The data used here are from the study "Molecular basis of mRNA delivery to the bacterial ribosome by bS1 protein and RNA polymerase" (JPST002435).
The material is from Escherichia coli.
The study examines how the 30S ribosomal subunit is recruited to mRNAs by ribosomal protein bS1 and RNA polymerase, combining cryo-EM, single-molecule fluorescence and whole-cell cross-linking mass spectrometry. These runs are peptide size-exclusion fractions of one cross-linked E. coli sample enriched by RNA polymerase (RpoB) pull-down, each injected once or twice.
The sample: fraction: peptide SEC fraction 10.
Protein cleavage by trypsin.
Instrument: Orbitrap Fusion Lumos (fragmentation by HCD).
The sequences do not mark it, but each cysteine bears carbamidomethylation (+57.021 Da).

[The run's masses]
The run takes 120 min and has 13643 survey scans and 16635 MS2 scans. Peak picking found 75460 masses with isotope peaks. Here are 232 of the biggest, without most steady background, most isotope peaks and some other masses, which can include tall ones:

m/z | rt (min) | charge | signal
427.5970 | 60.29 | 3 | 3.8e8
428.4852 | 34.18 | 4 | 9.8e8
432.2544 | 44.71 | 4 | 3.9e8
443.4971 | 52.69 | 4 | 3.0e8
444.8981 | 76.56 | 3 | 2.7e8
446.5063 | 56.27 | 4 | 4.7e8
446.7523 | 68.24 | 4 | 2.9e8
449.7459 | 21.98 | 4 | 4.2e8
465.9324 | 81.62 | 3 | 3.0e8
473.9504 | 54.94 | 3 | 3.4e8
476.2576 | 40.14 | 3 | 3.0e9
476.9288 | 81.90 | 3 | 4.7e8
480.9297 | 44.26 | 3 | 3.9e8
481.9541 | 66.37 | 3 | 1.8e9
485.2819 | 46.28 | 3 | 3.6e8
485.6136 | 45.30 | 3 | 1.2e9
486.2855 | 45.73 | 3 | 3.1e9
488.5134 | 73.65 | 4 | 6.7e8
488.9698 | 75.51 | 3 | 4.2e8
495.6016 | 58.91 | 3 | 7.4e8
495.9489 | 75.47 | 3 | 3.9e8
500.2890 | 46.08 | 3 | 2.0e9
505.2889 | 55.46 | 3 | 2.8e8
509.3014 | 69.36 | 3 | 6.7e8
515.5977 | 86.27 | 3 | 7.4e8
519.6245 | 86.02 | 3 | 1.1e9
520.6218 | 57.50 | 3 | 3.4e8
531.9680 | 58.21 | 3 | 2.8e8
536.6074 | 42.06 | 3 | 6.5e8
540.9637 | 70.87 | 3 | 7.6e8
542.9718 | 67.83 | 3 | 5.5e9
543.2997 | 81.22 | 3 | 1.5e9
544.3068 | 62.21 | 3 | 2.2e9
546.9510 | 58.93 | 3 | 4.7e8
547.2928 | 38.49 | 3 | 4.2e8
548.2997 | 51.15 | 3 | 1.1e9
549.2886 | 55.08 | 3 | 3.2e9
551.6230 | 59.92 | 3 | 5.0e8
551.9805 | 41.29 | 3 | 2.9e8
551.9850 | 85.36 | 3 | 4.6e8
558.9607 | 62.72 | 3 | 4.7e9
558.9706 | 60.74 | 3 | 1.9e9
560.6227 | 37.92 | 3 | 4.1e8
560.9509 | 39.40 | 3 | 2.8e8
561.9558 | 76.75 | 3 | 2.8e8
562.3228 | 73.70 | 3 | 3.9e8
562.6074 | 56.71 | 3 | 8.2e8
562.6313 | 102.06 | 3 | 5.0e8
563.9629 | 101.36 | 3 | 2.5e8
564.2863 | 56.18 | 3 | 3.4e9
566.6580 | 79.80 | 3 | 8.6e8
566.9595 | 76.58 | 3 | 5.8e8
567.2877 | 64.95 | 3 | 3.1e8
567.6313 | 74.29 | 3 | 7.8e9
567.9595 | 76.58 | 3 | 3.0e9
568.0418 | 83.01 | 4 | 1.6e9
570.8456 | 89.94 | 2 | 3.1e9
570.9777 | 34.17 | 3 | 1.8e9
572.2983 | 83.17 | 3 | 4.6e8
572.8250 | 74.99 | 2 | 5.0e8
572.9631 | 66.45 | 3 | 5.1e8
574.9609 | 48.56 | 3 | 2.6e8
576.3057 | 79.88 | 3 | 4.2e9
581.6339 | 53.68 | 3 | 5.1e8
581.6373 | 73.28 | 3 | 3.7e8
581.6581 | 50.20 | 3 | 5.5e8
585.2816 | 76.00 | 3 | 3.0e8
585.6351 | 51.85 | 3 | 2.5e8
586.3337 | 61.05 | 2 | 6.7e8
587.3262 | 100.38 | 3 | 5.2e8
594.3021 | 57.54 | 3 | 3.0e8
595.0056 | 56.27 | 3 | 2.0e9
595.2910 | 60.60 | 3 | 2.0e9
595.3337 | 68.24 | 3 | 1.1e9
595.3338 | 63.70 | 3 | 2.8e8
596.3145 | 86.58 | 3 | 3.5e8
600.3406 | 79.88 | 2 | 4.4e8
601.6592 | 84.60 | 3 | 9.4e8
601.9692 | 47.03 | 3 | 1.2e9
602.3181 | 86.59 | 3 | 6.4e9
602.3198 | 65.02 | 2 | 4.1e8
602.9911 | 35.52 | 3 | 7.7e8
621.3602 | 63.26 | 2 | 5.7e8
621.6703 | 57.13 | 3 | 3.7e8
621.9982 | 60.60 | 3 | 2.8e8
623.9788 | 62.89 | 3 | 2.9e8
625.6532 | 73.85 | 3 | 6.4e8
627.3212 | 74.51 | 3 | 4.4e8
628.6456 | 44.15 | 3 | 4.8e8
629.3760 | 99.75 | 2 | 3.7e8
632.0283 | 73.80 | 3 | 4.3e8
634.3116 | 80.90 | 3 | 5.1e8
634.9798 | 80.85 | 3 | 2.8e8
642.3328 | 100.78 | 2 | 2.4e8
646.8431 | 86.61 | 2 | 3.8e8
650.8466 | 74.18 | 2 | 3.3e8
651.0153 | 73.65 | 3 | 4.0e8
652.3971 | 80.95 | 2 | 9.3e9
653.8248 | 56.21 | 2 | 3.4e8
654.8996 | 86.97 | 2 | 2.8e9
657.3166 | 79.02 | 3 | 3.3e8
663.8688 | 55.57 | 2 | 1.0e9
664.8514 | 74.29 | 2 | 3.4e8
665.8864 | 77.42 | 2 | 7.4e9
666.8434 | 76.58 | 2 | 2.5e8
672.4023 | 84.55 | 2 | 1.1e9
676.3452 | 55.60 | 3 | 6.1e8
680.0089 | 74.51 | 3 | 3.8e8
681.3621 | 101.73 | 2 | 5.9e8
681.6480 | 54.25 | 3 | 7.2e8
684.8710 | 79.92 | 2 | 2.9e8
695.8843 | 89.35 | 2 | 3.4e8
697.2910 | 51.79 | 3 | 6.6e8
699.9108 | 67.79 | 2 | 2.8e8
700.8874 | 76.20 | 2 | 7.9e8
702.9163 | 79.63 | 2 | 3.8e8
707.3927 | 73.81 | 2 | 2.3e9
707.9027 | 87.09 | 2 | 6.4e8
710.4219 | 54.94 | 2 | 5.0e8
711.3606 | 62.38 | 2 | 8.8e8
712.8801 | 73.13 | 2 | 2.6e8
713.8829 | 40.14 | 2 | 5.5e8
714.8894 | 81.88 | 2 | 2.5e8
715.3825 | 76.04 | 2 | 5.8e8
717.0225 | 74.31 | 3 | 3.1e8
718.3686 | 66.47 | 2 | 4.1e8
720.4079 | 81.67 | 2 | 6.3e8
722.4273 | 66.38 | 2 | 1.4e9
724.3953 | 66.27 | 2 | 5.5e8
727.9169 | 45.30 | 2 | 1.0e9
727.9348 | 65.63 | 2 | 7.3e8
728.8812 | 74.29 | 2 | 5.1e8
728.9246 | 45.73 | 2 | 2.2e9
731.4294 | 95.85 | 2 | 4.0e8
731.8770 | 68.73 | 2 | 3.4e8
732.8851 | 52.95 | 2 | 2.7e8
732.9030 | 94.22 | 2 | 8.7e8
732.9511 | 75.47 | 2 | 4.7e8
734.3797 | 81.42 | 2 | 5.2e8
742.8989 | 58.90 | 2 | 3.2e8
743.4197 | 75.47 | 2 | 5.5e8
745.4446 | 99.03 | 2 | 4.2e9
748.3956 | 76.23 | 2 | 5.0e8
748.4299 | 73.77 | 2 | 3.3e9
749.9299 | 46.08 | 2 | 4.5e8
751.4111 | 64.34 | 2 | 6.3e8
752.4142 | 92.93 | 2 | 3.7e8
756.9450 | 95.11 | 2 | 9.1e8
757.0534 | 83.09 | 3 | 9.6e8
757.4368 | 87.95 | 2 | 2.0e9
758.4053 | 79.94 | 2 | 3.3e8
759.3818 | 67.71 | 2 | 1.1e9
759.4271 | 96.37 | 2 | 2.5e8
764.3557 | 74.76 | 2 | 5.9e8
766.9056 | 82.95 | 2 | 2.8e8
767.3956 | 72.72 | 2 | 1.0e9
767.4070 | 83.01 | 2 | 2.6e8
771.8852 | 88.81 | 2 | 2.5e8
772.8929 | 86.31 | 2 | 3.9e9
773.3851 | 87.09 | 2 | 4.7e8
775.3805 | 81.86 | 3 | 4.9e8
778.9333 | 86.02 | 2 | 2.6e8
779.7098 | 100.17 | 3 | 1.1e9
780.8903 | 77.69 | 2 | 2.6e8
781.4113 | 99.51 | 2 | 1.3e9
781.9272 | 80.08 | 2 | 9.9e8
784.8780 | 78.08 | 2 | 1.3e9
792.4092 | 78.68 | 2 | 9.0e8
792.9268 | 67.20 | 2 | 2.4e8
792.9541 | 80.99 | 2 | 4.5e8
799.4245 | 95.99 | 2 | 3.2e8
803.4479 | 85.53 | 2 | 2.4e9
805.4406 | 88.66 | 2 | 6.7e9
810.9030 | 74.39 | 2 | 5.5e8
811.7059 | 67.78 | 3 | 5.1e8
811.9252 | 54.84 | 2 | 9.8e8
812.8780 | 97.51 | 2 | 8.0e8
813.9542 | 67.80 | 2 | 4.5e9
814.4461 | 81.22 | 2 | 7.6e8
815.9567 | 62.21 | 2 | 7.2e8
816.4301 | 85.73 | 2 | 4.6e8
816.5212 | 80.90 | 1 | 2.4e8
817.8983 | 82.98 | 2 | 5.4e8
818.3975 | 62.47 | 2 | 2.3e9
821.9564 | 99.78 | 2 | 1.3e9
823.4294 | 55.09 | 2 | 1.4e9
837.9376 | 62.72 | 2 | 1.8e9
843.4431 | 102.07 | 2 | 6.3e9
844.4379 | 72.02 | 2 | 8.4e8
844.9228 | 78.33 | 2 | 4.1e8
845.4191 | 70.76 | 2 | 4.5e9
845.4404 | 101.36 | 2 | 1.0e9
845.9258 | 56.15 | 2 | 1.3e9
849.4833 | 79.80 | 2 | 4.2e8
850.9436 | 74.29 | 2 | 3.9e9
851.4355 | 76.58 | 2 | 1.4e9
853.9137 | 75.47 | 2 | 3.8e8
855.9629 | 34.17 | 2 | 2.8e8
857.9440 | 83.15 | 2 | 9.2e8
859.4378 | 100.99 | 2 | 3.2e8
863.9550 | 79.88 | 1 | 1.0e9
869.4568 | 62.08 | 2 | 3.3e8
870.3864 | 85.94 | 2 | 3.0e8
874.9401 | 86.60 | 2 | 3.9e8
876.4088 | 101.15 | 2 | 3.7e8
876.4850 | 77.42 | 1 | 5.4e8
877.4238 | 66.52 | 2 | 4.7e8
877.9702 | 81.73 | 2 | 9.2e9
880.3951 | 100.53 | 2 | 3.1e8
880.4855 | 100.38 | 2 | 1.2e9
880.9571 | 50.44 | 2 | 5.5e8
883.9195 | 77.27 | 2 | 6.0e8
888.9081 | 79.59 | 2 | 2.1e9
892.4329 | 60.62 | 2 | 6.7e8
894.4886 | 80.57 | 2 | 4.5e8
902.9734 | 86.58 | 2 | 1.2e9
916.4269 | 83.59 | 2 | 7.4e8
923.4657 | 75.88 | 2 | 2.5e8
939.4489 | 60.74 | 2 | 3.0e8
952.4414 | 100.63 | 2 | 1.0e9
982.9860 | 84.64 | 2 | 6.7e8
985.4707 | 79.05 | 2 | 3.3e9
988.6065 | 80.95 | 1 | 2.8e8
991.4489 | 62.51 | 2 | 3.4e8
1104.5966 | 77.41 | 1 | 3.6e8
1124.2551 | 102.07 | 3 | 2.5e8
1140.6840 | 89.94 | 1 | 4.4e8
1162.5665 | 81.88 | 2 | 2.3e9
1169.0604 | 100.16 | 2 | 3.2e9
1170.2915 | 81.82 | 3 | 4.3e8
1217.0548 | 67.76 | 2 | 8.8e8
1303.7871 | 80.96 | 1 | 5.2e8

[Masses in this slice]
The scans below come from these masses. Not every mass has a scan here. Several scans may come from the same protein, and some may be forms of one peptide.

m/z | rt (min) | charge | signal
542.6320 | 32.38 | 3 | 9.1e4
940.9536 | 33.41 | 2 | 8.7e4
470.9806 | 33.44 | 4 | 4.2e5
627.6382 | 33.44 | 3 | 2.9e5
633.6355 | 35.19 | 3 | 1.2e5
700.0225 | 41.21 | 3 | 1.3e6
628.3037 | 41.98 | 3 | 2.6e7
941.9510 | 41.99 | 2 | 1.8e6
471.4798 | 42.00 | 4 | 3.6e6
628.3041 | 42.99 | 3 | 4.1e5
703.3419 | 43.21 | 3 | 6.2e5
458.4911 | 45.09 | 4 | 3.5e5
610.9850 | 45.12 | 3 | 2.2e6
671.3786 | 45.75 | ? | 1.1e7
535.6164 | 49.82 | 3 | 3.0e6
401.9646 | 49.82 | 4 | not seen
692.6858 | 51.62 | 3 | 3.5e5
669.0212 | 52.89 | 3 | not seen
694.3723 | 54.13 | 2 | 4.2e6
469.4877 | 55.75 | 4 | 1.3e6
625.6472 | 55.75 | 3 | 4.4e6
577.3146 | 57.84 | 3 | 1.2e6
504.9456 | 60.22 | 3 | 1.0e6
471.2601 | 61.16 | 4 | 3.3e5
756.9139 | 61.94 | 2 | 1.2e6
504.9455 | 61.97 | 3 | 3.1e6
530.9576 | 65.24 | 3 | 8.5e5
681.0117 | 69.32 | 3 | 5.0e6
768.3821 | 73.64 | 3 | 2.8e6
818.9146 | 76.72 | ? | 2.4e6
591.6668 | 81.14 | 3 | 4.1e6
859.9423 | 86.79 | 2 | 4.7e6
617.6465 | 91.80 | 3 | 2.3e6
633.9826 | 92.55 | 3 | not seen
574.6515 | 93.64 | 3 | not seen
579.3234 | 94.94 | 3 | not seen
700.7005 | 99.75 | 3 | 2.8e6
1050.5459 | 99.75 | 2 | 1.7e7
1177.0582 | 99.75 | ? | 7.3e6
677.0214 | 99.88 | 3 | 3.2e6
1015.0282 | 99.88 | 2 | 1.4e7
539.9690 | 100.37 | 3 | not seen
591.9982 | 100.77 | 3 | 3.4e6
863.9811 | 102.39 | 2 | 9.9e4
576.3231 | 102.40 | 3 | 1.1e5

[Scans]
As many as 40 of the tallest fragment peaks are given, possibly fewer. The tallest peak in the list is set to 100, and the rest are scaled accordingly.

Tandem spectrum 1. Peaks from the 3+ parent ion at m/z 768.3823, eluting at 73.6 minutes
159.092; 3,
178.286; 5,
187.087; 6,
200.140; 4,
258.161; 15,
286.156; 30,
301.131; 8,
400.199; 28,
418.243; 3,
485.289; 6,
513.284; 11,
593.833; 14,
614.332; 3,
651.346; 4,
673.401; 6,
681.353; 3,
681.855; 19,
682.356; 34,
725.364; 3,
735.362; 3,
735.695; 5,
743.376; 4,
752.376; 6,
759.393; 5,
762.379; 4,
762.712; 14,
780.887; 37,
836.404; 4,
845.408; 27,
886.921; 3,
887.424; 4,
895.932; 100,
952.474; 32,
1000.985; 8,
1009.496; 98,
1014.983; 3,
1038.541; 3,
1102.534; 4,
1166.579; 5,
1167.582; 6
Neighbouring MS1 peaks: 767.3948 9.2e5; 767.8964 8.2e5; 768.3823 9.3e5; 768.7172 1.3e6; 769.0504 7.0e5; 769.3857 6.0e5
Annotated peaks: 418.24 is y4, 673.40 is y7, 593.83 is y11^2, 651.35 is y12^2, 752.38 is y14^2, 780.89 is y15^2, 845.41 is y16^2, 895.93 is y17^2, 952.47 is y18^2, 1009.50 is y19^2, 1102.53 is y20^2, 735.36 is y20^3, 286.16 is b2, 400.20 is b3, 513.28 is b4, 614.33 is b5, 743.38 is b6, 887.42 is b8, 836.40 is y16-18^2, 1000.99 is y19-17^2, 725.36 is b6-18, 258.16 is a2, 485.29 is a4, 762.38 is parent-18^3, 762.71 is parent-17^3, 301.13 is WN internal, 159.09 is imm. W, 735.70 is y20^3 M+1
Peptide candidates:
1. VWNITEGSDDERIDAAIAATR (prob. 99%)

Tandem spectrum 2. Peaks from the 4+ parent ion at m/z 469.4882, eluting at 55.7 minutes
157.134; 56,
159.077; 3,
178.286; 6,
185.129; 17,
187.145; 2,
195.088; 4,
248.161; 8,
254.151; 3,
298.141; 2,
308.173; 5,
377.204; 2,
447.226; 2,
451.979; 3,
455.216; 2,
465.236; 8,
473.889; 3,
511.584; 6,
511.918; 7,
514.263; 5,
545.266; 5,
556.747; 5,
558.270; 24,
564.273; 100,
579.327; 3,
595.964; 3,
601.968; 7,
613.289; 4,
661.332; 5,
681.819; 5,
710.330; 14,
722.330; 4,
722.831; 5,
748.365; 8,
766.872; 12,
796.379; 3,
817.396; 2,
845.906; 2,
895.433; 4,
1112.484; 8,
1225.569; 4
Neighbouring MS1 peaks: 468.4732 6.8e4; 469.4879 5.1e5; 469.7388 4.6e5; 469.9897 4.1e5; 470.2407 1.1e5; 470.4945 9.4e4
Annotated peaks: 248.16 is y2, 377.20 is y3, 514.26 is y4, 661.33 is y5, 748.37 is y6, 895.43 is y7, 1112.48 is y9, 556.75 is y9^2, 1225.57 is y10, 613.29 is y10^2, 681.82 is y11^2, 710.33 is y12^2, 473.89 is y12^3, 766.87 is y13^2, 511.58 is y13^3, 817.40 is y14^2, 545.27 is y14^3, 845.91 is y15^2, 564.27 is y15^3, 601.97 is y16^3, 185.13 is b2, 157.13 is a2, 159.08 is GT internal, 195.09 is GH internal, 308.17 is IGH internal, 511.92 is y13^3 M+1
Peptide candidates:
1. ALGTIGHIGCFSFHETK (prob. 99%)

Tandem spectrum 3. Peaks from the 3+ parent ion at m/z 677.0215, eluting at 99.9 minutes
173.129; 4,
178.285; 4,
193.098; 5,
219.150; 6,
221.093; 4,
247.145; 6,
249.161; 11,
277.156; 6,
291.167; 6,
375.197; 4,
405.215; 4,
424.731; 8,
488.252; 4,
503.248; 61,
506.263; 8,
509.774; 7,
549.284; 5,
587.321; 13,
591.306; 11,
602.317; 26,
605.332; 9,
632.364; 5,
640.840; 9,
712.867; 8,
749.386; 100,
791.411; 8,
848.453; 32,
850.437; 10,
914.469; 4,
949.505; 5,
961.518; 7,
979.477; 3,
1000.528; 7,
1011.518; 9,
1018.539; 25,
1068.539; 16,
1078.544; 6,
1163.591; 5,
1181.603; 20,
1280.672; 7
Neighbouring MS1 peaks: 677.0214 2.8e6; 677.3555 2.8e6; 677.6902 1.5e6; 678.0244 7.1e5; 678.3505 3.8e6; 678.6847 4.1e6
Annotated peaks: 291.17 is y3, 503.25 is y5, 602.32 is y6, 749.39 is y7, 375.20 is y7^2, 848.45 is y8, 424.73 is y8^2, 1011.52 is y9, 1068.54 is y10, 712.87 is y13^2, 277.16 is b2, 405.22 is b3, 506.26 is b4, 605.33 is b5, 791.41 is b6, 961.52 is b8, 1018.54 is b9, 1181.60 is b10, 1280.67 is b11, 488.25 is b4-18, 587.32 is b5-18, 1000.53 is b9-18, 1163.59 is b10-18, 249.16 is a2, 193.10 is GY-28 internal, 219.15 is VF-28 internal, 221.09 is GY internal, 247.15 is VF internal
Peptide candidates:
1. YIQTVWGLGYVFVPDGSK (prob. 99%)

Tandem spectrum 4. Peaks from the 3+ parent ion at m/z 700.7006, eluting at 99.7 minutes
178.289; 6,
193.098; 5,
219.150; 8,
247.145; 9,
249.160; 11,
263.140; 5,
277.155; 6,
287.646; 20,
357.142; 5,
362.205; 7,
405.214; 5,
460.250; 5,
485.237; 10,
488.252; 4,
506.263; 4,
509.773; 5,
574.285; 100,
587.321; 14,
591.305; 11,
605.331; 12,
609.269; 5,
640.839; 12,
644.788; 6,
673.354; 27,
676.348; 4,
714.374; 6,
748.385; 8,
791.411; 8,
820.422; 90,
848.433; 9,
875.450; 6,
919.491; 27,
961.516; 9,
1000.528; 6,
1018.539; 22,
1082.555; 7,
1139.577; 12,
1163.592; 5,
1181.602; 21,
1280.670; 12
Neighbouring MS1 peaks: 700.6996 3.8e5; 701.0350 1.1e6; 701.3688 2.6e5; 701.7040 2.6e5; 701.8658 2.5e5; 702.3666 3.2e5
Against scan 3, this peptide measures about 71.04 Da heavier. Recurring here: scan 3's b3, b4, b5, b6, b8, b9, b10 and b11. Shifted by that mass: that scan's y3 to 362.21 (y4 here), y5 to 574.29 (y6 here), y6 to 673.35 (y7 here), y7 to 820.42 (y8 here), y8 to 919.49 (y9 here).
Annotated peaks: 362.21 is y4, 574.29 is y6, 287.65 is y6^2, 673.35 is y7, 820.42 is y8, 919.49 is y9, 460.25 is y9^2, 1082.56 is y10, 1139.58 is y11, 748.39 is y14^2, 277.16 is b2, 405.21 is b3, 506.26 is b4, 605.33 is b5, 791.41 is b6, 848.43 is b7, 961.52 is b8, 1018.54 is b9, 1181.60 is b10, 1280.67 is b11, 488.25 is b4-18, 587.32 is b5-18, 1000.53 is b9-18, 1163.59 is b10-18, 249.16 is a2, 219.15 is VF-28 internal, 247.15 is VF internal, 263.14 is YV internal, 357.14 is PDGS internal, 485.24 is PDGSK internal
Peptide candidates:
1. YIQTVWGLGYVFVPDGSKA (prob. 99%)

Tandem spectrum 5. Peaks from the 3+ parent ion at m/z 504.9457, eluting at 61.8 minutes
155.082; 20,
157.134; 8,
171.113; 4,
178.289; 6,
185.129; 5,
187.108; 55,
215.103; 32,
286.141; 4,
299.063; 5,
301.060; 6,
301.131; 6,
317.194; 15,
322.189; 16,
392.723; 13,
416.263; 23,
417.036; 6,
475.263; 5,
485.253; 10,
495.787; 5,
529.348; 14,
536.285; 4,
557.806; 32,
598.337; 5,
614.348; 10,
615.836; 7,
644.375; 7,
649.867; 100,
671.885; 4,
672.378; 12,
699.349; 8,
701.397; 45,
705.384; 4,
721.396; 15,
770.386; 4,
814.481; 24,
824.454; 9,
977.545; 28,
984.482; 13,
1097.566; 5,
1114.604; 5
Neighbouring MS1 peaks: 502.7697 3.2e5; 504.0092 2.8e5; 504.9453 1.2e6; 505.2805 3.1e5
Annotated peaks: 317.19 is y2, 416.26 is y3, 529.35 is y4, 644.38 is y5, 701.40 is y6, 814.48 is y7, 977.55 is y8, 1114.60 is y9, 557.81 is y9^2, 614.35 is y10^2, 649.87 is y11^2, 721.40 is y12^2, 215.10 is b2, 286.14 is b3, 536.29 is b5, 699.35 is b6, 984.48 is b9, 1097.57 is b10, 187.11 is a2, 157.13 is AI-28 internal, 171.11 is IG internal, 185.13 is AI internal, 301.13 is HY internal, 322.19 is AIH internal, 485.25 is AIHY internal
Peptide candidates:
1. AE[Methyl]AIHYIGDLVQR[Methyl] (prob. 90%)

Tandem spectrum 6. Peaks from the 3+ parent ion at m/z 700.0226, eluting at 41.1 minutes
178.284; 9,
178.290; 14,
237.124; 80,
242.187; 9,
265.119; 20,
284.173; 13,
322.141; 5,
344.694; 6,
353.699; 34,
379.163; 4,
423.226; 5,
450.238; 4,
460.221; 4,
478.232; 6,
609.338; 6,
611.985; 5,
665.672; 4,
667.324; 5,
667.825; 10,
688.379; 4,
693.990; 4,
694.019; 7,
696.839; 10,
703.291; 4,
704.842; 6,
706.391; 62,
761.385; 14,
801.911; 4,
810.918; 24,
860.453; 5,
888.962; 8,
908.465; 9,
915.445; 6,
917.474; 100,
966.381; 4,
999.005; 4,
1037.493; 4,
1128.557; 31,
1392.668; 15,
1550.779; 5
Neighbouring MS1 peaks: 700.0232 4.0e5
Annotated peaks: 284.17 is y2, 609.34 is y5, 706.39 is y6, 353.70 is y6^2, 1037.49 is y9, 704.84 is y12^2, 761.39 is y13^2, 810.92 is y14^2, 860.45 is y15^2, 888.96 is y16^2, 917.47 is y17^2, 611.99 is y17^3, 999.01 is y18^2, 265.12 is b2, 322.14 is b3, 379.16 is b4, 478.23 is b5, 1392.67 is b13, 696.84 is b13^2, 688.38 is y6-18, 344.69 is y6-18^2, 801.91 is y14-18^2, 460.22 is b5-18, 237.12 is a2, 450.24 is a5, 694.02 is parent-18^3, 423.23 is DPPI internal
Peptide candidates:
1. TYGGVVLNKEESDPPIDHK (prob. 99%)

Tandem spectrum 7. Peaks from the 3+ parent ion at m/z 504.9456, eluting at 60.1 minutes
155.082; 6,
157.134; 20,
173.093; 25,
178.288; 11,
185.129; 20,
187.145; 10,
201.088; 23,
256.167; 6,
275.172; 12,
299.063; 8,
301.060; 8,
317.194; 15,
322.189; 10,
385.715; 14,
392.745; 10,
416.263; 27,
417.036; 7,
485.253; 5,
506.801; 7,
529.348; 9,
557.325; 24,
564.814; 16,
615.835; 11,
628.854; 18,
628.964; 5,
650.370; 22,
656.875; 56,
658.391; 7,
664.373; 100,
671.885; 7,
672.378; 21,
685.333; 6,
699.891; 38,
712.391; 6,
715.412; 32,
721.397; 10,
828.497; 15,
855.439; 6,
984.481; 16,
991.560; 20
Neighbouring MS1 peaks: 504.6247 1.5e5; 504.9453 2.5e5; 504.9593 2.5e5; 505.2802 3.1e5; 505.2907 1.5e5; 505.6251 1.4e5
Annotated peaks: no ion series assigned
Peptide candidates: unidentified

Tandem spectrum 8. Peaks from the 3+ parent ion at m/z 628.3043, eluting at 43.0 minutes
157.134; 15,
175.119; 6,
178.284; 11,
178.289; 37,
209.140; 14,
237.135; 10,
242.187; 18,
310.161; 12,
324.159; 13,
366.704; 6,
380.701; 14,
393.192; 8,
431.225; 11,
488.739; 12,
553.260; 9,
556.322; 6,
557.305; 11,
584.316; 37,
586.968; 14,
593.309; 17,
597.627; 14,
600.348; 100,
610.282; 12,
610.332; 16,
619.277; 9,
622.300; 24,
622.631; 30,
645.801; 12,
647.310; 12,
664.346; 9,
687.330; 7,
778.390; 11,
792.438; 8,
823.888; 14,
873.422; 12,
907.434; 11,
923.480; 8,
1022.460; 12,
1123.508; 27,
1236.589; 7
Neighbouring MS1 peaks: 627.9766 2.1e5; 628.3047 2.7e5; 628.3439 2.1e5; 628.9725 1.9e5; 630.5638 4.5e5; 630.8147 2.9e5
Annotated peaks: 175.12 is y1, 393.19 is y3, 593.31 is y5, 664.35 is y6, 778.39 is y7, 907.43 is y8, 1022.46 is y9, 1123.51 is y10, 1236.59 is y11, 687.33 is y12^2, 823.89 is y14^2, 873.42 is y15^2, 237.14 is b2, 647.31 is b5, 324.16 is b5^2, 380.70 is b6^2, 431.23 is b7^2, 488.74 is b8^2, 553.26 is b9^2, 610.28 is b10^2, 645.80 is b11^2, 209.14 is a2, 622.30 is parent-18^3, 622.63 is parent-17^3
Peptide candidates:
1. HVICHLTDENASISMR (prob. 99%)

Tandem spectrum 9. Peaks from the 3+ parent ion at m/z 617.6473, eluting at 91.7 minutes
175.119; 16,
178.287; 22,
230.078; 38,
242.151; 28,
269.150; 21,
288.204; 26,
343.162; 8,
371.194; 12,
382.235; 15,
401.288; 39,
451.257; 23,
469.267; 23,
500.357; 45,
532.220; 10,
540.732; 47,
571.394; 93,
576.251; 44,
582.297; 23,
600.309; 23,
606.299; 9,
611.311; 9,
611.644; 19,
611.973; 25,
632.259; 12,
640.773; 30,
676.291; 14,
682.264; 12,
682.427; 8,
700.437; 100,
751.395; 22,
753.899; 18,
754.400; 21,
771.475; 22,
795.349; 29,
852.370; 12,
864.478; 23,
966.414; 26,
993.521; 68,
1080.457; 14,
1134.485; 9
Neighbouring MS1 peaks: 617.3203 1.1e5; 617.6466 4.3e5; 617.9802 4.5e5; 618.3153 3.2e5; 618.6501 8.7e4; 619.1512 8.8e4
Annotated peaks: 175.12 is y1, 288.20 is y2, 401.29 is y3, 500.36 is y4, 571.39 is y5, 700.44 is y6, 771.48 is y7, 230.08 is b2, 343.16 is b3, 682.26 is b6, 795.35 is b7, 852.37 is b8, 966.41 is b9, 1080.46 is b10, 682.43 is y6-18, 611.64 is parent-18^3, 611.97 is parent-17^3, 371.19 is AEAV internal
Peptide candidates:
1. DNISLDLGNNAEAVILR with an aluminium ion in place of three protons (+23.958 Da) (unlocalised) (prob. 90%)

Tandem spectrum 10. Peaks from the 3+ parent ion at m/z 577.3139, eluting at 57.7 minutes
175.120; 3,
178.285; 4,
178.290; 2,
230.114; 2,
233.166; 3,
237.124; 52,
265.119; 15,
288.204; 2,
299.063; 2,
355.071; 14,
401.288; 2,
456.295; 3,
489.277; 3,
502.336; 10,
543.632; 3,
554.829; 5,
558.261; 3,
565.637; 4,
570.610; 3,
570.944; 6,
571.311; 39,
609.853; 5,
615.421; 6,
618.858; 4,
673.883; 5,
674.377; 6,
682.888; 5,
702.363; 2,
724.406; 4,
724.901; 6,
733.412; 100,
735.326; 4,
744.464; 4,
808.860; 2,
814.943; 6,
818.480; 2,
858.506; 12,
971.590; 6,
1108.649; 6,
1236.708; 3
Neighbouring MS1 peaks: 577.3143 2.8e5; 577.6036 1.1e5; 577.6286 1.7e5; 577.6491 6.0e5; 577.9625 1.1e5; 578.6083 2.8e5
Annotated peaks: 175.12 is y1, 288.20 is y2, 401.29 is y3, 502.34 is y4, 615.42 is y5, 744.46 is y6, 858.51 is y7, 971.59 is y8, 1108.65 is y9, 554.83 is y9^2, 1236.71 is y10, 618.86 is y10^2, 682.89 is y11^2, 733.41 is y12^2, 489.28 is y12^3, 814.94 is y13^2, 543.63 is y13^3, 265.12 is b2, 558.26 is b9^2, 609.85 is y10-18^2, 673.88 is y11-18^2, 674.38 is y11-17^2, 724.41 is y12-18^2, 724.90 is y12-17^2, 237.12 is a2, 571.31 is parent-18^3, 230.11 is TQ internal
Peptide candidates:
1. TYTQQHLNELTLLR (prob. 99%)

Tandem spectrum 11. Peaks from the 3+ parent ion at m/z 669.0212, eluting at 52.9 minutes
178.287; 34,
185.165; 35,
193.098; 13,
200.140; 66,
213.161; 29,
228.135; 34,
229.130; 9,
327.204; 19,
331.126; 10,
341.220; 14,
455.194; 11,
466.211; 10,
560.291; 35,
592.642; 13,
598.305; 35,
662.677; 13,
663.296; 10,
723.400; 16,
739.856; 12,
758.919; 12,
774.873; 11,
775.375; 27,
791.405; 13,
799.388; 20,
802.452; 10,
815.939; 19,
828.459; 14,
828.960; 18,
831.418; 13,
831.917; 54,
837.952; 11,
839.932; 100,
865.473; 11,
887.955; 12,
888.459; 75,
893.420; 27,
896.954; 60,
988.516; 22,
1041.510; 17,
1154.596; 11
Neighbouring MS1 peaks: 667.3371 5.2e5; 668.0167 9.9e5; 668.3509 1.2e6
Annotated peaks: 1041.51 is y10, 1154.60 is y11, 791.41 is y15^2, 839.93 is y16^2, 560.29 is y16^3, 896.95 is y17^2, 598.31 is y17^3, 213.16 is b2, 327.20 is b3, 229.13 is y4-18^2, 831.42 is y16-17^2, 887.96 is y17-18^2, 185.17 is a2
Peptide candidates:
1. VINPQGEIIATADAHQATR (prob. 90%)

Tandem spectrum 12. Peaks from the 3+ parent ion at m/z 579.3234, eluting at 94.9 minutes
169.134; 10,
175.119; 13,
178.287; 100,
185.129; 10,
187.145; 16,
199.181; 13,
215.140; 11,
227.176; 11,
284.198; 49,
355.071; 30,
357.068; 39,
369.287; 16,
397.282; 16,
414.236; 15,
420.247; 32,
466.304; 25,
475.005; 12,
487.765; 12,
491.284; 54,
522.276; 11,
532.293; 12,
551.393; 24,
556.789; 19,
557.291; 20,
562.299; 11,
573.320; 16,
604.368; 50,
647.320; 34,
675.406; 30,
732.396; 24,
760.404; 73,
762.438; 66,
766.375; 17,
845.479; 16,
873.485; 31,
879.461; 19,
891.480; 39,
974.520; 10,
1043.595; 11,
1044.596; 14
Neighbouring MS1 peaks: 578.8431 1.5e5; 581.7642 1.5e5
Annotated peaks: 420.25 is y4, 491.28 is y5, 604.37 is y6, 675.41 is y7, 762.44 is y8, 891.48 is y9, 732.40 is b6, 845.48 is b7, 974.52 is b8, 487.77 is b8^2, 414.24 is b7-18^2, 522.28 is b9-18^2, 573.32 is parent-18^3
Peptide candidates:
1. E[Methyl]KIFEALESALATATK (prob. 20%)
2. EKIFE[Methyl]ALESALATATK (prob. 20%)
3. none of these (prob. 60%)
These differ only in where the modification sits.

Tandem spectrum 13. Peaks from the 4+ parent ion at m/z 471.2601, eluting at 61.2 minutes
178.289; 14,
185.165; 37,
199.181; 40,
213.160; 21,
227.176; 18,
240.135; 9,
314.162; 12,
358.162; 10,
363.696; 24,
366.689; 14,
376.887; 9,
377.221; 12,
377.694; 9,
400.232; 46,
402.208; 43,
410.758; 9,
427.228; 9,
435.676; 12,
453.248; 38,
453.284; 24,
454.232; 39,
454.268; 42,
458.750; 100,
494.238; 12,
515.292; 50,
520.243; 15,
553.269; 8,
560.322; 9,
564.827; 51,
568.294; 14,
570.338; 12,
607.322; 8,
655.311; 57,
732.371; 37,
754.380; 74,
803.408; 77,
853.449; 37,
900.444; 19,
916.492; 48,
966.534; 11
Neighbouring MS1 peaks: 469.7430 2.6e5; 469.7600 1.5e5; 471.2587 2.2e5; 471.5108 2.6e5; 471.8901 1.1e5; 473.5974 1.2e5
Annotated peaks: 560.32 is y4, 732.37 is y6, 366.69 is y6^2, 803.41 is y7, 402.21 is y7^2, 916.49 is y8, 458.75 is y8^2, 515.29 is y9^2, 564.83 is y10^2, 376.89 is y10^3, 655.31 is b5, 754.38 is b6, 377.69 is b6^2, 853.45 is b7, 427.23 is b7^2, 966.53 is b8, 185.17 is VI-28 internal, 199.18 is IL-28 internal, 213.16 is VI internal, 227.18 is IL internal, 377.22 is y10^3 M+1
Peptide candidates:
1. YKAEYVVILAGDHIYK (prob. 90%)

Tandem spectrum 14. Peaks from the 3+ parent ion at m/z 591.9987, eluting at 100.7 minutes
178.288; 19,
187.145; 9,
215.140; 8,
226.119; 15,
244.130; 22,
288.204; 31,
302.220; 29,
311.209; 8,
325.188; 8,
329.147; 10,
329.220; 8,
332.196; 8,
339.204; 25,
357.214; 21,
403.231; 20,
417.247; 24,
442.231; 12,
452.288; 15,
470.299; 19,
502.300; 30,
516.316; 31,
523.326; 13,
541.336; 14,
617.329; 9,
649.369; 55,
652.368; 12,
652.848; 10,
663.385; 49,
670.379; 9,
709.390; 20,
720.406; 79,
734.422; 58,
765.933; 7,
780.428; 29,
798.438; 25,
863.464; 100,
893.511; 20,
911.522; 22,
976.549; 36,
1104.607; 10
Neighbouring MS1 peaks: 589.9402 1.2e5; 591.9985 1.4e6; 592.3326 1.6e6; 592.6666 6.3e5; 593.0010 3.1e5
Annotated peaks: no ion series assigned
Peptide candidates: none found

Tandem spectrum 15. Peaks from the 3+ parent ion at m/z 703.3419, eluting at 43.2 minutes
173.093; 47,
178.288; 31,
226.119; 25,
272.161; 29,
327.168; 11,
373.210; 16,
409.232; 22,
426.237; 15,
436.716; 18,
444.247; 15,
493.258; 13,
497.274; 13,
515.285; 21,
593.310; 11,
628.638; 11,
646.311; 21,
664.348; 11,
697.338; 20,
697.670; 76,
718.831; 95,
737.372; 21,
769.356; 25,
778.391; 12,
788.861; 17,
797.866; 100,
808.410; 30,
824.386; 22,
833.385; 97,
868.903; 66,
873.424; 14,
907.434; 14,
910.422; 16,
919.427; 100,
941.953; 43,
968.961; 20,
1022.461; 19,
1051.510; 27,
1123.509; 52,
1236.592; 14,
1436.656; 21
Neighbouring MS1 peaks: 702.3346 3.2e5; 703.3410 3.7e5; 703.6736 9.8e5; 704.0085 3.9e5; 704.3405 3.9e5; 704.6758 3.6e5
Against scan 8, this peptide measures about 225.11 Da heavier. The peaks in common include that scan's y5, y6, y7, y8, y9, y10, y11 and y15^2. Shifted by that mass, divided by the ion's charge: scan 8's b5^2 to 436.72 (b7^2 here), b6^2 to 493.26 (b8^2 here).
Annotated peaks: 593.31 is y5, 664.35 is y6, 778.39 is y7, 907.43 is y8, 1022.46 is y9, 1123.51 is y10, 1236.59 is y11, 873.42 is y15^2, 941.95 is y16^2, 226.12 is b2, 436.72 is b7^2, 493.26 is b8^2, 697.34 is parent-18^3, 697.67 is parent-17^3, 272.16 is ASI internal
Peptide candidates:
1. PQHVICHLTDENASISMR (prob. 99%)

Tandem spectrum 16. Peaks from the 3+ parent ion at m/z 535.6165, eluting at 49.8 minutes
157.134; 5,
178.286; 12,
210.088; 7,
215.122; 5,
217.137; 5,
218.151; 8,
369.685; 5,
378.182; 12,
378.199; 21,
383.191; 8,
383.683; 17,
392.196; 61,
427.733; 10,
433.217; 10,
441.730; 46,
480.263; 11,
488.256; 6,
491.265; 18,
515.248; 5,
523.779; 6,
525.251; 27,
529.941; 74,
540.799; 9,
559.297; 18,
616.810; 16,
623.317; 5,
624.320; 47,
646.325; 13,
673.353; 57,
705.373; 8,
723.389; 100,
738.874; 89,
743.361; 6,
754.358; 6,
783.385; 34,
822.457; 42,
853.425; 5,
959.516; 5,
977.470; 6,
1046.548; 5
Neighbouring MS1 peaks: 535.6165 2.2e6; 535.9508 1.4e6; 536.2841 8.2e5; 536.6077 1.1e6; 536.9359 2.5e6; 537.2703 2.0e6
Annotated peaks: 218.15 is y2, 378.18 is y3, 525.25 is y4, 624.32 is y5, 723.39 is y6, 822.46 is y7, 959.52 is y8, 480.26 is y8^2, 1046.55 is y9, 523.78 is y9^2, 616.81 is y11^2, 673.35 is y12^2, 738.87 is y13^2, 488.26 is b4, 559.30 is b5, 646.33 is b6, 783.39 is b7, 392.20 is b7^2, 441.73 is b8^2, 491.27 is b9^2, 540.80 is b10^2, 383.19 is b7-18^2, 383.68 is b7-17^2, 433.22 is b8-17^2, 529.94 is parent-17^3
Peptide candidates:
1. KMLDASHVVVFCAK (prob. 99%)

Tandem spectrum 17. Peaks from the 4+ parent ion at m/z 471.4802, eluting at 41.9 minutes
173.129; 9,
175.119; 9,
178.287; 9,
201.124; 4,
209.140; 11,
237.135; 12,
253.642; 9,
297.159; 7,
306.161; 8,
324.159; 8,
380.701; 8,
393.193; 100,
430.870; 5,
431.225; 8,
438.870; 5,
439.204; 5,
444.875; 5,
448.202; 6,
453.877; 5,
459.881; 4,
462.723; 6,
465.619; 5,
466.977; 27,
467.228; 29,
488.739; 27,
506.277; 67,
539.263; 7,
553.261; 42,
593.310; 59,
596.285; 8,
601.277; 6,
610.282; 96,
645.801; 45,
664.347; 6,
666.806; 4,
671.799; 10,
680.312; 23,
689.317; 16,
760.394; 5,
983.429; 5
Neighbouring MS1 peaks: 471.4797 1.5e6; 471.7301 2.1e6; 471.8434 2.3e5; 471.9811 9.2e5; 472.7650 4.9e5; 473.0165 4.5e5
The same neutral mass as scan 8, at another charge. The peaks in common include that scan's b8^2, b9^2, b10^2, b11^2, y1, y3, y5 and y6.
Annotated peaks: 175.12 is y1, 306.16 is y2, 393.19 is y3, 506.28 is y4, 253.64 is y4^2, 593.31 is y5, 297.16 is y5^2, 664.35 is y6, 237.14 is b2, 324.16 is b5^2, 760.39 is b6, 380.70 is b6^2, 431.23 is b7^2, 488.74 is b8^2, 553.26 is b9^2, 610.28 is b10^2, 645.80 is b11^2, 430.87 is b11^3, 689.32 is b12^2, 459.88 is b12^3, 601.28 is b10-18^2, 680.31 is b12-18^2, 209.14 is a2, 466.98 is parent-18^4, 467.23 is parent-17^4, 173.13 is SI-28 internal, 201.12 is SI internal
Peptide candidates:
1. HVICHLTDENASISMR (prob. 99%)

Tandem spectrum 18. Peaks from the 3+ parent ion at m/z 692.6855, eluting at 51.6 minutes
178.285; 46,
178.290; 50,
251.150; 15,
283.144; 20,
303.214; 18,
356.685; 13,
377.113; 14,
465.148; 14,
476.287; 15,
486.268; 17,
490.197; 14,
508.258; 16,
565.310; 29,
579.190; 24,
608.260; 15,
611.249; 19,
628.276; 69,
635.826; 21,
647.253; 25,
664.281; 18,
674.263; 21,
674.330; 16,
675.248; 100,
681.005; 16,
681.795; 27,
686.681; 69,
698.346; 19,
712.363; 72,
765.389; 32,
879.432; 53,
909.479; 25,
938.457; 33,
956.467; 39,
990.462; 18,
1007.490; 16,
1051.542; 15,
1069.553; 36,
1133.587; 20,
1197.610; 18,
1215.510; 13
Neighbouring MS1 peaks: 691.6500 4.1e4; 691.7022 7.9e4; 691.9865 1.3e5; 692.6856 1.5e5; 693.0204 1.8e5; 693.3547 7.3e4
Annotated peaks: 303.21 is y2, 565.31 is y4, 765.39 is y6, 879.43 is y7, 1007.49 is y8, 909.48 is y15^2, 956.47 is b8, 1069.55 is b9, 1197.61 is b10, 990.46 is y8-17, 938.46 is b8-18, 1051.54 is b9-18, 686.68 is parent-18^3
Peptide candidates:
1. EEALRVEELQNAEFDRK (prob. 90%)

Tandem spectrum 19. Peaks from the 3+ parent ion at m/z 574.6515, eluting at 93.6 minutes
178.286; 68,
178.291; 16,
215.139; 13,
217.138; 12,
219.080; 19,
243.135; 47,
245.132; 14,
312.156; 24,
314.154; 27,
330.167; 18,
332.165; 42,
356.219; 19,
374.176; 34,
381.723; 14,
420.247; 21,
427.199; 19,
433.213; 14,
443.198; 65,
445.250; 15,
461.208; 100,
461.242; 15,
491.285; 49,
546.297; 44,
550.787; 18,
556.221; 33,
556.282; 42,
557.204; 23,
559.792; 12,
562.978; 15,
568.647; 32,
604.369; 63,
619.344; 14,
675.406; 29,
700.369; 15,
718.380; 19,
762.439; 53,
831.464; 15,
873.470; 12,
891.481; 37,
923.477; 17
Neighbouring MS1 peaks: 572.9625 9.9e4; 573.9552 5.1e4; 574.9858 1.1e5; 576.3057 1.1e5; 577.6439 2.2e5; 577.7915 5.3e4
Annotated peaks: 420.25 is y4, 491.29 is y5, 604.37 is y6, 675.41 is y7, 762.44 is y8, 381.72 is y8^2, 891.48 is y9, 718.38 is b6, 831.46 is b7, 559.79 is b10^2, 873.47 is y9-18, 700.37 is b6-18, 550.79 is b10-18^2, 568.65 is parent-18^3, 312.16 is LES-18 internal, 330.17 is LES internal, 461.24 is IFEA internal
Peptide candidates:
1. EKIFEALESALATATK (prob. 90%)

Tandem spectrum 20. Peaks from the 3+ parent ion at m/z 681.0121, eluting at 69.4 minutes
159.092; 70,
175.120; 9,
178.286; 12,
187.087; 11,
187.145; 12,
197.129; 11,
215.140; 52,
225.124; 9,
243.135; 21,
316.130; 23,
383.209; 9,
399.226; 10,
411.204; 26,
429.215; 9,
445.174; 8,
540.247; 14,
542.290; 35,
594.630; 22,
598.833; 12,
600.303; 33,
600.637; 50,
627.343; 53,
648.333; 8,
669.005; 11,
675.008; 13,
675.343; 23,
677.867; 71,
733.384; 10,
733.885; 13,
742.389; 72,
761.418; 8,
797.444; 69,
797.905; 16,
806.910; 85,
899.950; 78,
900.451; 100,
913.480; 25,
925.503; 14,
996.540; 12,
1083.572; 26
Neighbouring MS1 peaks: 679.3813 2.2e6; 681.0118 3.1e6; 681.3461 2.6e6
Annotated peaks: 175.12 is y1, 797.44 is y6, 399.23 is y6^2, 925.50 is y7, 996.54 is y8, 1083.57 is y9, 542.29 is y9^2, 598.83 is y10^2, 627.34 is y11^2, 677.87 is y12^2, 742.39 is y13^2, 806.91 is y14^2, 899.95 is y15^2, 600.30 is y15^3, 243.14 is b2, 429.22 is b3, 733.38 is y13-18^2, 797.91 is y14-18^2, 225.12 is b2-18, 411.20 is b3-18, 540.25 is b4-18, 215.14 is a2, 675.01 is parent-18^3, 675.34 is parent-17^3, 316.13 is WE internal, 445.17 is WEE internal, 159.09 is imm. W, 600.64 is y15^3 M+1, 733.89 is y13-18^2 M+1, 900.45 is y15^2 M+1
Peptide candidates:
1. ELWEETGISAQPQHFIR (prob. 99%)

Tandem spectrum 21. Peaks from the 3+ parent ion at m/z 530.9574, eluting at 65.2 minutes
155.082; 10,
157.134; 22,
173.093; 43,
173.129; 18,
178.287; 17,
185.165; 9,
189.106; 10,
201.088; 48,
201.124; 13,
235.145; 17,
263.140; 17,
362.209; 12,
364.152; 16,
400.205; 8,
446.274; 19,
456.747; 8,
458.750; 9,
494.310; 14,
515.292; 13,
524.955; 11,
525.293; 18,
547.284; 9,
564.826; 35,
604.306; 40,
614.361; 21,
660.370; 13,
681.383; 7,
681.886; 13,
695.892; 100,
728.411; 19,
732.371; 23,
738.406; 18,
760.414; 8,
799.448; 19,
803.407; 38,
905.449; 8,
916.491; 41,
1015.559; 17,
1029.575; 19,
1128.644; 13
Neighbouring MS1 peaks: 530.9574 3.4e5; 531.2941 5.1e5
Against scan 13, the neutral mass is about 291.16 Da lighter. Shared peaks include scan 13's y6, y7, y8, y8^2, y9^2 and y10^2. Shifted by that mass: that scan's b5 to 364.15 (b3 here).
Annotated peaks: 732.37 is y6, 803.41 is y7, 916.49 is y8, 458.75 is y8^2, 1029.58 is y9, 515.29 is y9^2, 1128.64 is y10, 564.83 is y10^2, 614.36 is y11^2, 695.89 is y12^2, 760.41 is y13^2, 201.09 is b2, 364.15 is b3, 173.09 is a2, 524.96 is parent-18^3, 235.15 is YV-28 internal, 263.14 is YV internal, 362.21 is YVV internal, 525.29 is parent-18^3 M+1
Peptide candidates:
1. AEYVVILAGDHIYK (prob. 99%)

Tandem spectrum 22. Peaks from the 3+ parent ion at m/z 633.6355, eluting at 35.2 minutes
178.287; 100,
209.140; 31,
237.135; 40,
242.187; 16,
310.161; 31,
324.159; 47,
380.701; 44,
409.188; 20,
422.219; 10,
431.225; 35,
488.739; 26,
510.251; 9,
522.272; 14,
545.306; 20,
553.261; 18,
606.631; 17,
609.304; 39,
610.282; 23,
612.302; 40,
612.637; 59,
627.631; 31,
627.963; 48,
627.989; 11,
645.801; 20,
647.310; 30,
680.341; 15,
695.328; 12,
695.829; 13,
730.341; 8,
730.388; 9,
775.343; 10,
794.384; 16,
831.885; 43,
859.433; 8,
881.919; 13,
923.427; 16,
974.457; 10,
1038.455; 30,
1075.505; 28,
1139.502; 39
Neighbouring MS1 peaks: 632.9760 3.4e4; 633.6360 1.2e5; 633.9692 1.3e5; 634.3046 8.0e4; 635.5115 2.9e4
Compared with scan 17, this peptide measures about 15.99 Da heavier. Shared peaks include that scan's b2, b5^2, b6^2, b7^2, b8^2, b9^2, b10^2 and b11^2. Shifted by that mass: that scan's y3 to 409.19, y4 to 522.27, y5 to 609.30, y6 to 680.34.
Annotated peaks: 409.19 is y3, 522.27 is y4, 609.30 is y5, 680.34 is y6, 794.38 is y7, 923.43 is y8, 1038.46 is y9, 1139.50 is y10, 695.33 is y12^2, 775.34 is y13^2, 831.89 is y14^2, 237.14 is b2, 510.25 is b4, 647.31 is b5, 324.16 is b5^2, 380.70 is b6^2, 431.23 is b7^2, 488.74 is b8^2, 553.26 is b9^2, 610.28 is b10^2, 645.80 is b11^2, 545.31 is y5-64, 730.39 is y7-64, 859.43 is y8-64, 974.46 is y9-64, 1075.51 is y10-64, 422.22 is b7-18^2, 209.14 is a2, 612.30 is parent-64^3, 627.63 is parent-18^3, 627.96 is parent-17^3, 612.64 is parent-64^3 M+1, 695.83 is y12^2 M+1
Peptide candidates:
1. HVICHLTDENASISM[Oxidation]R (prob. 99%)

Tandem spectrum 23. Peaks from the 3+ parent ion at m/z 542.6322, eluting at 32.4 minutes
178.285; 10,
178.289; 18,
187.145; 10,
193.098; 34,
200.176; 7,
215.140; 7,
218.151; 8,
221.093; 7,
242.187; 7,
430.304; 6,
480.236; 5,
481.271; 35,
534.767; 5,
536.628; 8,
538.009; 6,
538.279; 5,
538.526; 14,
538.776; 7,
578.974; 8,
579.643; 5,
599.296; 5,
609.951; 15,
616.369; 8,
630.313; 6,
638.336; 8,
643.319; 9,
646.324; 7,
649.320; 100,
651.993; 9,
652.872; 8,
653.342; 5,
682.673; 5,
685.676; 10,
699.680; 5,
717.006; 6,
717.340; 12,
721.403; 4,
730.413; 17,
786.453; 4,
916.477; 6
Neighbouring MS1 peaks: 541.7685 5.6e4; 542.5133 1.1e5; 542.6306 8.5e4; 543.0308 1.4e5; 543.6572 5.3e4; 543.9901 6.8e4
Annotated peaks: 652.87 is y12^2, 721.40 is y13^2, 481.27 is y13^3, 638.34 is b12-18^2, 536.63 is parent-18^3
Peptide candidates:
1. SPHAHALITHLDVSK (prob. 60%)
2. none of these (prob. 40%)

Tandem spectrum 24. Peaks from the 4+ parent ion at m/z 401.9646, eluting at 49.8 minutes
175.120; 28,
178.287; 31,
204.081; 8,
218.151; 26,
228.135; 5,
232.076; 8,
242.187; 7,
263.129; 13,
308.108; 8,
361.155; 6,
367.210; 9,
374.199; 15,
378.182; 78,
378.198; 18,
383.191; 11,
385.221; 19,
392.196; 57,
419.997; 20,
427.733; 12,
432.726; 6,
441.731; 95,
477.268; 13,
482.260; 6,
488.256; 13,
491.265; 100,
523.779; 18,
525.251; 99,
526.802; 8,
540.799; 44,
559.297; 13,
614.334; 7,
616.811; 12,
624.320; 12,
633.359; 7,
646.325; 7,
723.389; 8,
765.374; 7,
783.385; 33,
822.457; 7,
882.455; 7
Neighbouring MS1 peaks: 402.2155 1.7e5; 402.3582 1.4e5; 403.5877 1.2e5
The same neutral mass as scan 16, at another charge and at about the same time. Shared peaks include that scan's y2, y3, y4, y5, y6, y7, y9^2 and y11^2.
Annotated peaks: 218.15 is y2, 378.18 is y3, 525.25 is y4, 263.13 is y4^2, 624.32 is y5, 723.39 is y6, 822.46 is y7, 523.78 is y9^2, 616.81 is y11^2, 488.26 is b4, 559.30 is b5, 646.33 is b6, 783.39 is b7, 392.20 is b7^2, 882.46 is b8, 441.73 is b8^2, 491.27 is b9^2, 540.80 is b10^2, 614.33 is b11^2, 361.16 is y3-17, 765.37 is b7-18, 383.19 is b7-18^2, 432.73 is b8-18^2, 482.26 is b9-18^2, 204.08 is CA-28 internal, 232.08 is CA internal, 308.11 is FC internal
Peptide candidates:
1. KMLDASHVVVFCAK (prob. 99%)

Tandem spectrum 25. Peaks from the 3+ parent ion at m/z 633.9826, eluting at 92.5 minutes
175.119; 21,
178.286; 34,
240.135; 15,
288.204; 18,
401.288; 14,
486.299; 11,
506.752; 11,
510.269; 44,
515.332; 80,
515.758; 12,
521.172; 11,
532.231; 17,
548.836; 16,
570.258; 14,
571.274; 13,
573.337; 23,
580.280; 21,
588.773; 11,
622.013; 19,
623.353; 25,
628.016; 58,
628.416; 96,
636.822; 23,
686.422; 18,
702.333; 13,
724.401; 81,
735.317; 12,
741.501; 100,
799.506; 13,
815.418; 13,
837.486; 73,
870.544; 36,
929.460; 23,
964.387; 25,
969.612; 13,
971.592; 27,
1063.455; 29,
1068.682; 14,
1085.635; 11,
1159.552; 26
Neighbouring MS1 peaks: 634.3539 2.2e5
Annotated peaks: 175.12 is y1, 510.27 is y4, 623.35 is y5, 724.40 is y6, 837.49 is y7, 735.32 is b7, 964.39 is b9, 1063.46 is b10
Peptide candidates:
1. FCGAEGLN[Deamidated]NVITLSTFR (prob. 55%)
2. FCGAEGLNN[Deamidated]VITLSTFR (prob. 35%)
These differ only in where the modification sits.

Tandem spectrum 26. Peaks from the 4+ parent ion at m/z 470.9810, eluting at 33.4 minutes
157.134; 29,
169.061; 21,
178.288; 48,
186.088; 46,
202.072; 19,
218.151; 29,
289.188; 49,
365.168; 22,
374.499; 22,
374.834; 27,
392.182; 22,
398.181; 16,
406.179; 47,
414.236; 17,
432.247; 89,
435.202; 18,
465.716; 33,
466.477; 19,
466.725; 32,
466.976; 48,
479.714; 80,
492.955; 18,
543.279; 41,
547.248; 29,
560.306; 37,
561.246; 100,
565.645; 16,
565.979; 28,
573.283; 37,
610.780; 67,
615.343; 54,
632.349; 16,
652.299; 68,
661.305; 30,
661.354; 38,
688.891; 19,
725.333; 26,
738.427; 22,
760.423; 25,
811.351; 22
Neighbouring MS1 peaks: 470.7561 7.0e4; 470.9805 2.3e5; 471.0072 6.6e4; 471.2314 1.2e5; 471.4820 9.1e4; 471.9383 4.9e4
Annotated peaks: 218.15 is y2, 289.19 is y3, 432.25 is y4, 560.31 is y5, 661.35 is y6, 760.42 is y7, 573.28 is y16^3, 811.35 is b8, 406.18 is b8^2, 479.71 is b9^2, 561.25 is b10^2, 374.50 is b10^3, 610.78 is b11^2, 661.31 is b12^2, 725.33 is b13^2, 414.24 is y4-18, 543.28 is y5-17, 652.30 is b12-18^2, 466.48 is parent-18^4, 466.73 is parent-17^4, 374.83 is b10^3 M+1, 466.98 is parent-17^4 M+1
Peptide candidates:
1. YGAHGTSHFYVTQE[Methyl]AAK (prob. 90%)

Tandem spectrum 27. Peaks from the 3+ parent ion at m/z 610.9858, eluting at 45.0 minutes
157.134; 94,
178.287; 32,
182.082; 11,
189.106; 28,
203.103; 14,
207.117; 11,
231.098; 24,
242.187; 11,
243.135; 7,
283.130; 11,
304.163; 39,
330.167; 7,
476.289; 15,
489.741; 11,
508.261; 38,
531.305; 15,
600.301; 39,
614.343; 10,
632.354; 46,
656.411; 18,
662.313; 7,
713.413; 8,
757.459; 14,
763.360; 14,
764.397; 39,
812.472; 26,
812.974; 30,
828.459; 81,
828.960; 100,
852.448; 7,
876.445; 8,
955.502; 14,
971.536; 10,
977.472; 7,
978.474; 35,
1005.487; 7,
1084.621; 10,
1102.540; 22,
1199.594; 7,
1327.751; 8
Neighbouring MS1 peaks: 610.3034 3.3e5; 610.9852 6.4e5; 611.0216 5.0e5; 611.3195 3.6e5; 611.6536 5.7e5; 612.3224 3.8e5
Annotated peaks: 304.16 is y2, 662.31 is y5, 763.36 is y6, 876.45 is y7, 1005.49 is y8, 1102.54 is y9, 1199.59 is y10, 600.30 is y10^2, 531.31 is b5, 632.35 is b6, 955.50 is b9, 764.40 is b14^2, 614.34 is b6-18
Peptide candidates:
1. RGFAVTPPELTKDDER (prob. 99%)

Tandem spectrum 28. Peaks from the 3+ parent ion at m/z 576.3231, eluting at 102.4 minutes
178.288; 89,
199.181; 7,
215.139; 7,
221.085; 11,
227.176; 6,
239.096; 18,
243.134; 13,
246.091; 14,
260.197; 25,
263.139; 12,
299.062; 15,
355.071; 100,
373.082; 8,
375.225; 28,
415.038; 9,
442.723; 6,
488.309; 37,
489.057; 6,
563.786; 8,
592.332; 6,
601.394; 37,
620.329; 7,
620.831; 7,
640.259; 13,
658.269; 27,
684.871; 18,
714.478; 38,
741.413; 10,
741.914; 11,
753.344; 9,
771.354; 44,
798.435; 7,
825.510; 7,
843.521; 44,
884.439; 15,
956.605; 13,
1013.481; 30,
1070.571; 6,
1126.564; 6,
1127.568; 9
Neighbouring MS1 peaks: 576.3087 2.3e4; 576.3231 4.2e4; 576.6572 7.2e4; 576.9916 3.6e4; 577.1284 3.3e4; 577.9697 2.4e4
Annotated peaks: 260.20 is y2, 375.23 is y3, 488.31 is y4, 601.39 is y5, 714.48 is y6, 843.52 is y7, 956.61 is y8, 658.27 is b6, 771.35 is b7, 884.44 is b8, 1013.48 is b9, 1126.56 is b10, 825.51 is y7-18, 640.26 is b6-18, 753.34 is b7-18, 199.18 is IL-28 internal, 215.14 is LE-28 internal, 227.18 is IL internal, 243.13 is LE internal, 1127.57 is b10 M+1
Peptide candidates:
1. EGVQEDILEILLN[Deamidated]LK (prob. 99%)

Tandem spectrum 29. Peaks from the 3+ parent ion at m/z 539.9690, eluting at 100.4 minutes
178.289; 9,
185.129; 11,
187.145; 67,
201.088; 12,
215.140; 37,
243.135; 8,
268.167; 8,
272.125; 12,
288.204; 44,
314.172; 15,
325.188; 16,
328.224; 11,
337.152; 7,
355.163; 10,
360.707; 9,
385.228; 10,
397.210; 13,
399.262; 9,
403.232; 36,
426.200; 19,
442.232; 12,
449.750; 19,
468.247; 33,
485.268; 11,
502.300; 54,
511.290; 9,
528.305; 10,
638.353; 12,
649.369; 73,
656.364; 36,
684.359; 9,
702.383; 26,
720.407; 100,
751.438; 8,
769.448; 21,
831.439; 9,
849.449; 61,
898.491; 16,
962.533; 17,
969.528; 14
Annotated peaks: 288.20 is y2, 403.23 is y3, 502.30 is y4, 649.37 is y5, 325.19 is y5^2, 720.41 is y6, 360.71 is y6^2, 849.45 is y7, 962.53 is y8, 702.38 is y12^2, 215.14 is b2, 328.22 is b3, 399.26 is b4, 528.31 is b5, 656.36 is b6, 769.45 is b7, 898.49 is b8, 969.53 is b9, 485.27 is y4-17, 831.44 is y7-18, 638.35 is b6-18, 751.44 is b7-18, 187.15 is a2, 185.13 is LA internal, 201.09 is AE internal, 243.14 is LE internal, 314.17 is LAE internal, 442.23 is LAEQ internal
Peptide candidates:
1. TILAEQLEAFVDLR (prob. 99%)

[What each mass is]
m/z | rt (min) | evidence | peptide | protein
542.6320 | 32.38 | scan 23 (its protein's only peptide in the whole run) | SPHAHALITHLDVSK (uncertain) | xdhD, if the peptide is right (rests on one peptide)
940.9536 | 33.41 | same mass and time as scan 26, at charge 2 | YGAHGTSHFYVTQE[Methyl]AAK | ackA
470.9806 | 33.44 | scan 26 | YGAHGTSHFYVTQE[Methyl]AAK | ackA
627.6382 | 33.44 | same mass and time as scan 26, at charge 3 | YGAHGTSHFYVTQE[Methyl]AAK | ackA
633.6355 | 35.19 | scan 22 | HVICHLTDENASISM[Oxidation]R | rpoA
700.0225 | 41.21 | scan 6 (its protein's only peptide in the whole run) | TYGGVVLNKEESDPPIDHK | srlR (rests on one peptide)
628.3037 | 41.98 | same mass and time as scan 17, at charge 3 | HVICHLTDENASISMR | rpoA
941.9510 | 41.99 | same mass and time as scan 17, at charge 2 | HVICHLTDENASISMR | rpoA
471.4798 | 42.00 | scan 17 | HVICHLTDENASISMR | rpoA
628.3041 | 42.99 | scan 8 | HVICHLTDENASISMR | rpoA
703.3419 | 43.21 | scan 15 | PQHVICHLTDENASISMR | rpoA
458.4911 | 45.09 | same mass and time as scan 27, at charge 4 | RGFAVTPPELTKDDER | gpmA
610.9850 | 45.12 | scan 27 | RGFAVTPPELTKDDER | gpmA
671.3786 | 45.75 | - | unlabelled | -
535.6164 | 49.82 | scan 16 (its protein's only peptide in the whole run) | KMLDASHVVVFCAK | nfsB (rests on one peptide)
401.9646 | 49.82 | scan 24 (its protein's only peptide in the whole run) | KMLDASHVVVFCAK | nfsB (rests on one peptide)
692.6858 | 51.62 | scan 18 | EEALRVEELQNAEFDRK | uup
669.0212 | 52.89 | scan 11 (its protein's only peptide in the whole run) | VINPQGEIIATADAHQATR | yafV (rests on one peptide)
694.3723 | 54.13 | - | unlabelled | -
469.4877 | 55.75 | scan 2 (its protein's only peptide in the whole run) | ALGTIGHIGCFSFHETK | wecE (rests on one peptide)
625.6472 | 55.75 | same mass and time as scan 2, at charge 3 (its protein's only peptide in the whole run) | ALGTIGHIGCFSFHETK | wecE (rests on one peptide)
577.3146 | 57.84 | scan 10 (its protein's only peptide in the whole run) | TYTQQHLNELTLLR | cueR (rests on one peptide)
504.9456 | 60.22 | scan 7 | unlabelled | -
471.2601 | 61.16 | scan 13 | YKAEYVVILAGDHIYK | glgC
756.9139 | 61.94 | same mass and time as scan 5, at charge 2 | AE[Methyl]AIHYIGDLVQR[Methyl] | rpoA
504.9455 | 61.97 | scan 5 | AE[Methyl]AIHYIGDLVQR[Methyl] | rpoA
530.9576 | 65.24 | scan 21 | AEYVVILAGDHIYK | glgC
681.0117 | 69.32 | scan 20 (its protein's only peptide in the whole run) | ELWEETGISAQPQHFIR | nudJ (rests on one peptide)
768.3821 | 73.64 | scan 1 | VWNITEGSDDERIDAAIAATR | yqhD
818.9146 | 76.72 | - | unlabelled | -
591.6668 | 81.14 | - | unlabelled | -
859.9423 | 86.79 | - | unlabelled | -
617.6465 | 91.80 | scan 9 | DNISLDLGNNAEAVILR and an aluminium ion in place of three protons (+23.958 Da), position not fixed by the fragments | nusA
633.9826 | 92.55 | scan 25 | FCGAEGLN[Deamidated]NVITLSTFR (site uncertain) | tpx
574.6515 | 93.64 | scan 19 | EKIFEALESALATATK | nusA
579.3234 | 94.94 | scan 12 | E[Methyl]KIFEALESALATATK (only a guess) | nusA, if the peptide is right
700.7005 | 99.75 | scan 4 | YIQTVWGLGYVFVPDGSKA | ompR
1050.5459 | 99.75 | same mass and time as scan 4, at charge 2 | YIQTVWGLGYVFVPDGSKA | ompR
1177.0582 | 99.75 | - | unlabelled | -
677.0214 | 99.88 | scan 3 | YIQTVWGLGYVFVPDGSK | ompR
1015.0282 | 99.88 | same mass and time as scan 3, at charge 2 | YIQTVWGLGYVFVPDGSK | ompR
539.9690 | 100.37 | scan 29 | TILAEQLEAFVDLR | rpoA
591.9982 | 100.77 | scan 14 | unlabelled | -
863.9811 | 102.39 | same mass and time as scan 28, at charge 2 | EGVQEDILEILLN[Deamidated]LK | rpoA
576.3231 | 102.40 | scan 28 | EGVQEDILEILLN[Deamidated]LK | rpoA

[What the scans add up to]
- Scans 3 and 4: 2 peptides of DNA-binding dual transcriptional regulator OmpR (ompR, P0AA18). These scans cover residues 221-239 of its 239 residues.
- Scans 5, 8, 15, 17, 22, 28 and 29: 5 peptides of DNA-directed RNA polymerase subunit alpha (rpoA, P0A7Z6). These scans cover residues 72-86, 126-143, 222-235 and 272-284 of its 329 residues.
- Scans 9 and 19: 2 peptides of Transcription termination/antitermination protein NusA (nusA, P0AFF8). These scans cover residues 21-36 and 148-164 of its 495 residues. Scan 12 may belong here too.
- Scans 13 and 21: 2 peptides of Glucose-1-phosphate adenylyltransferase (glgC, P0A6V3). These scans cover residues 131-146 of its 431 residues.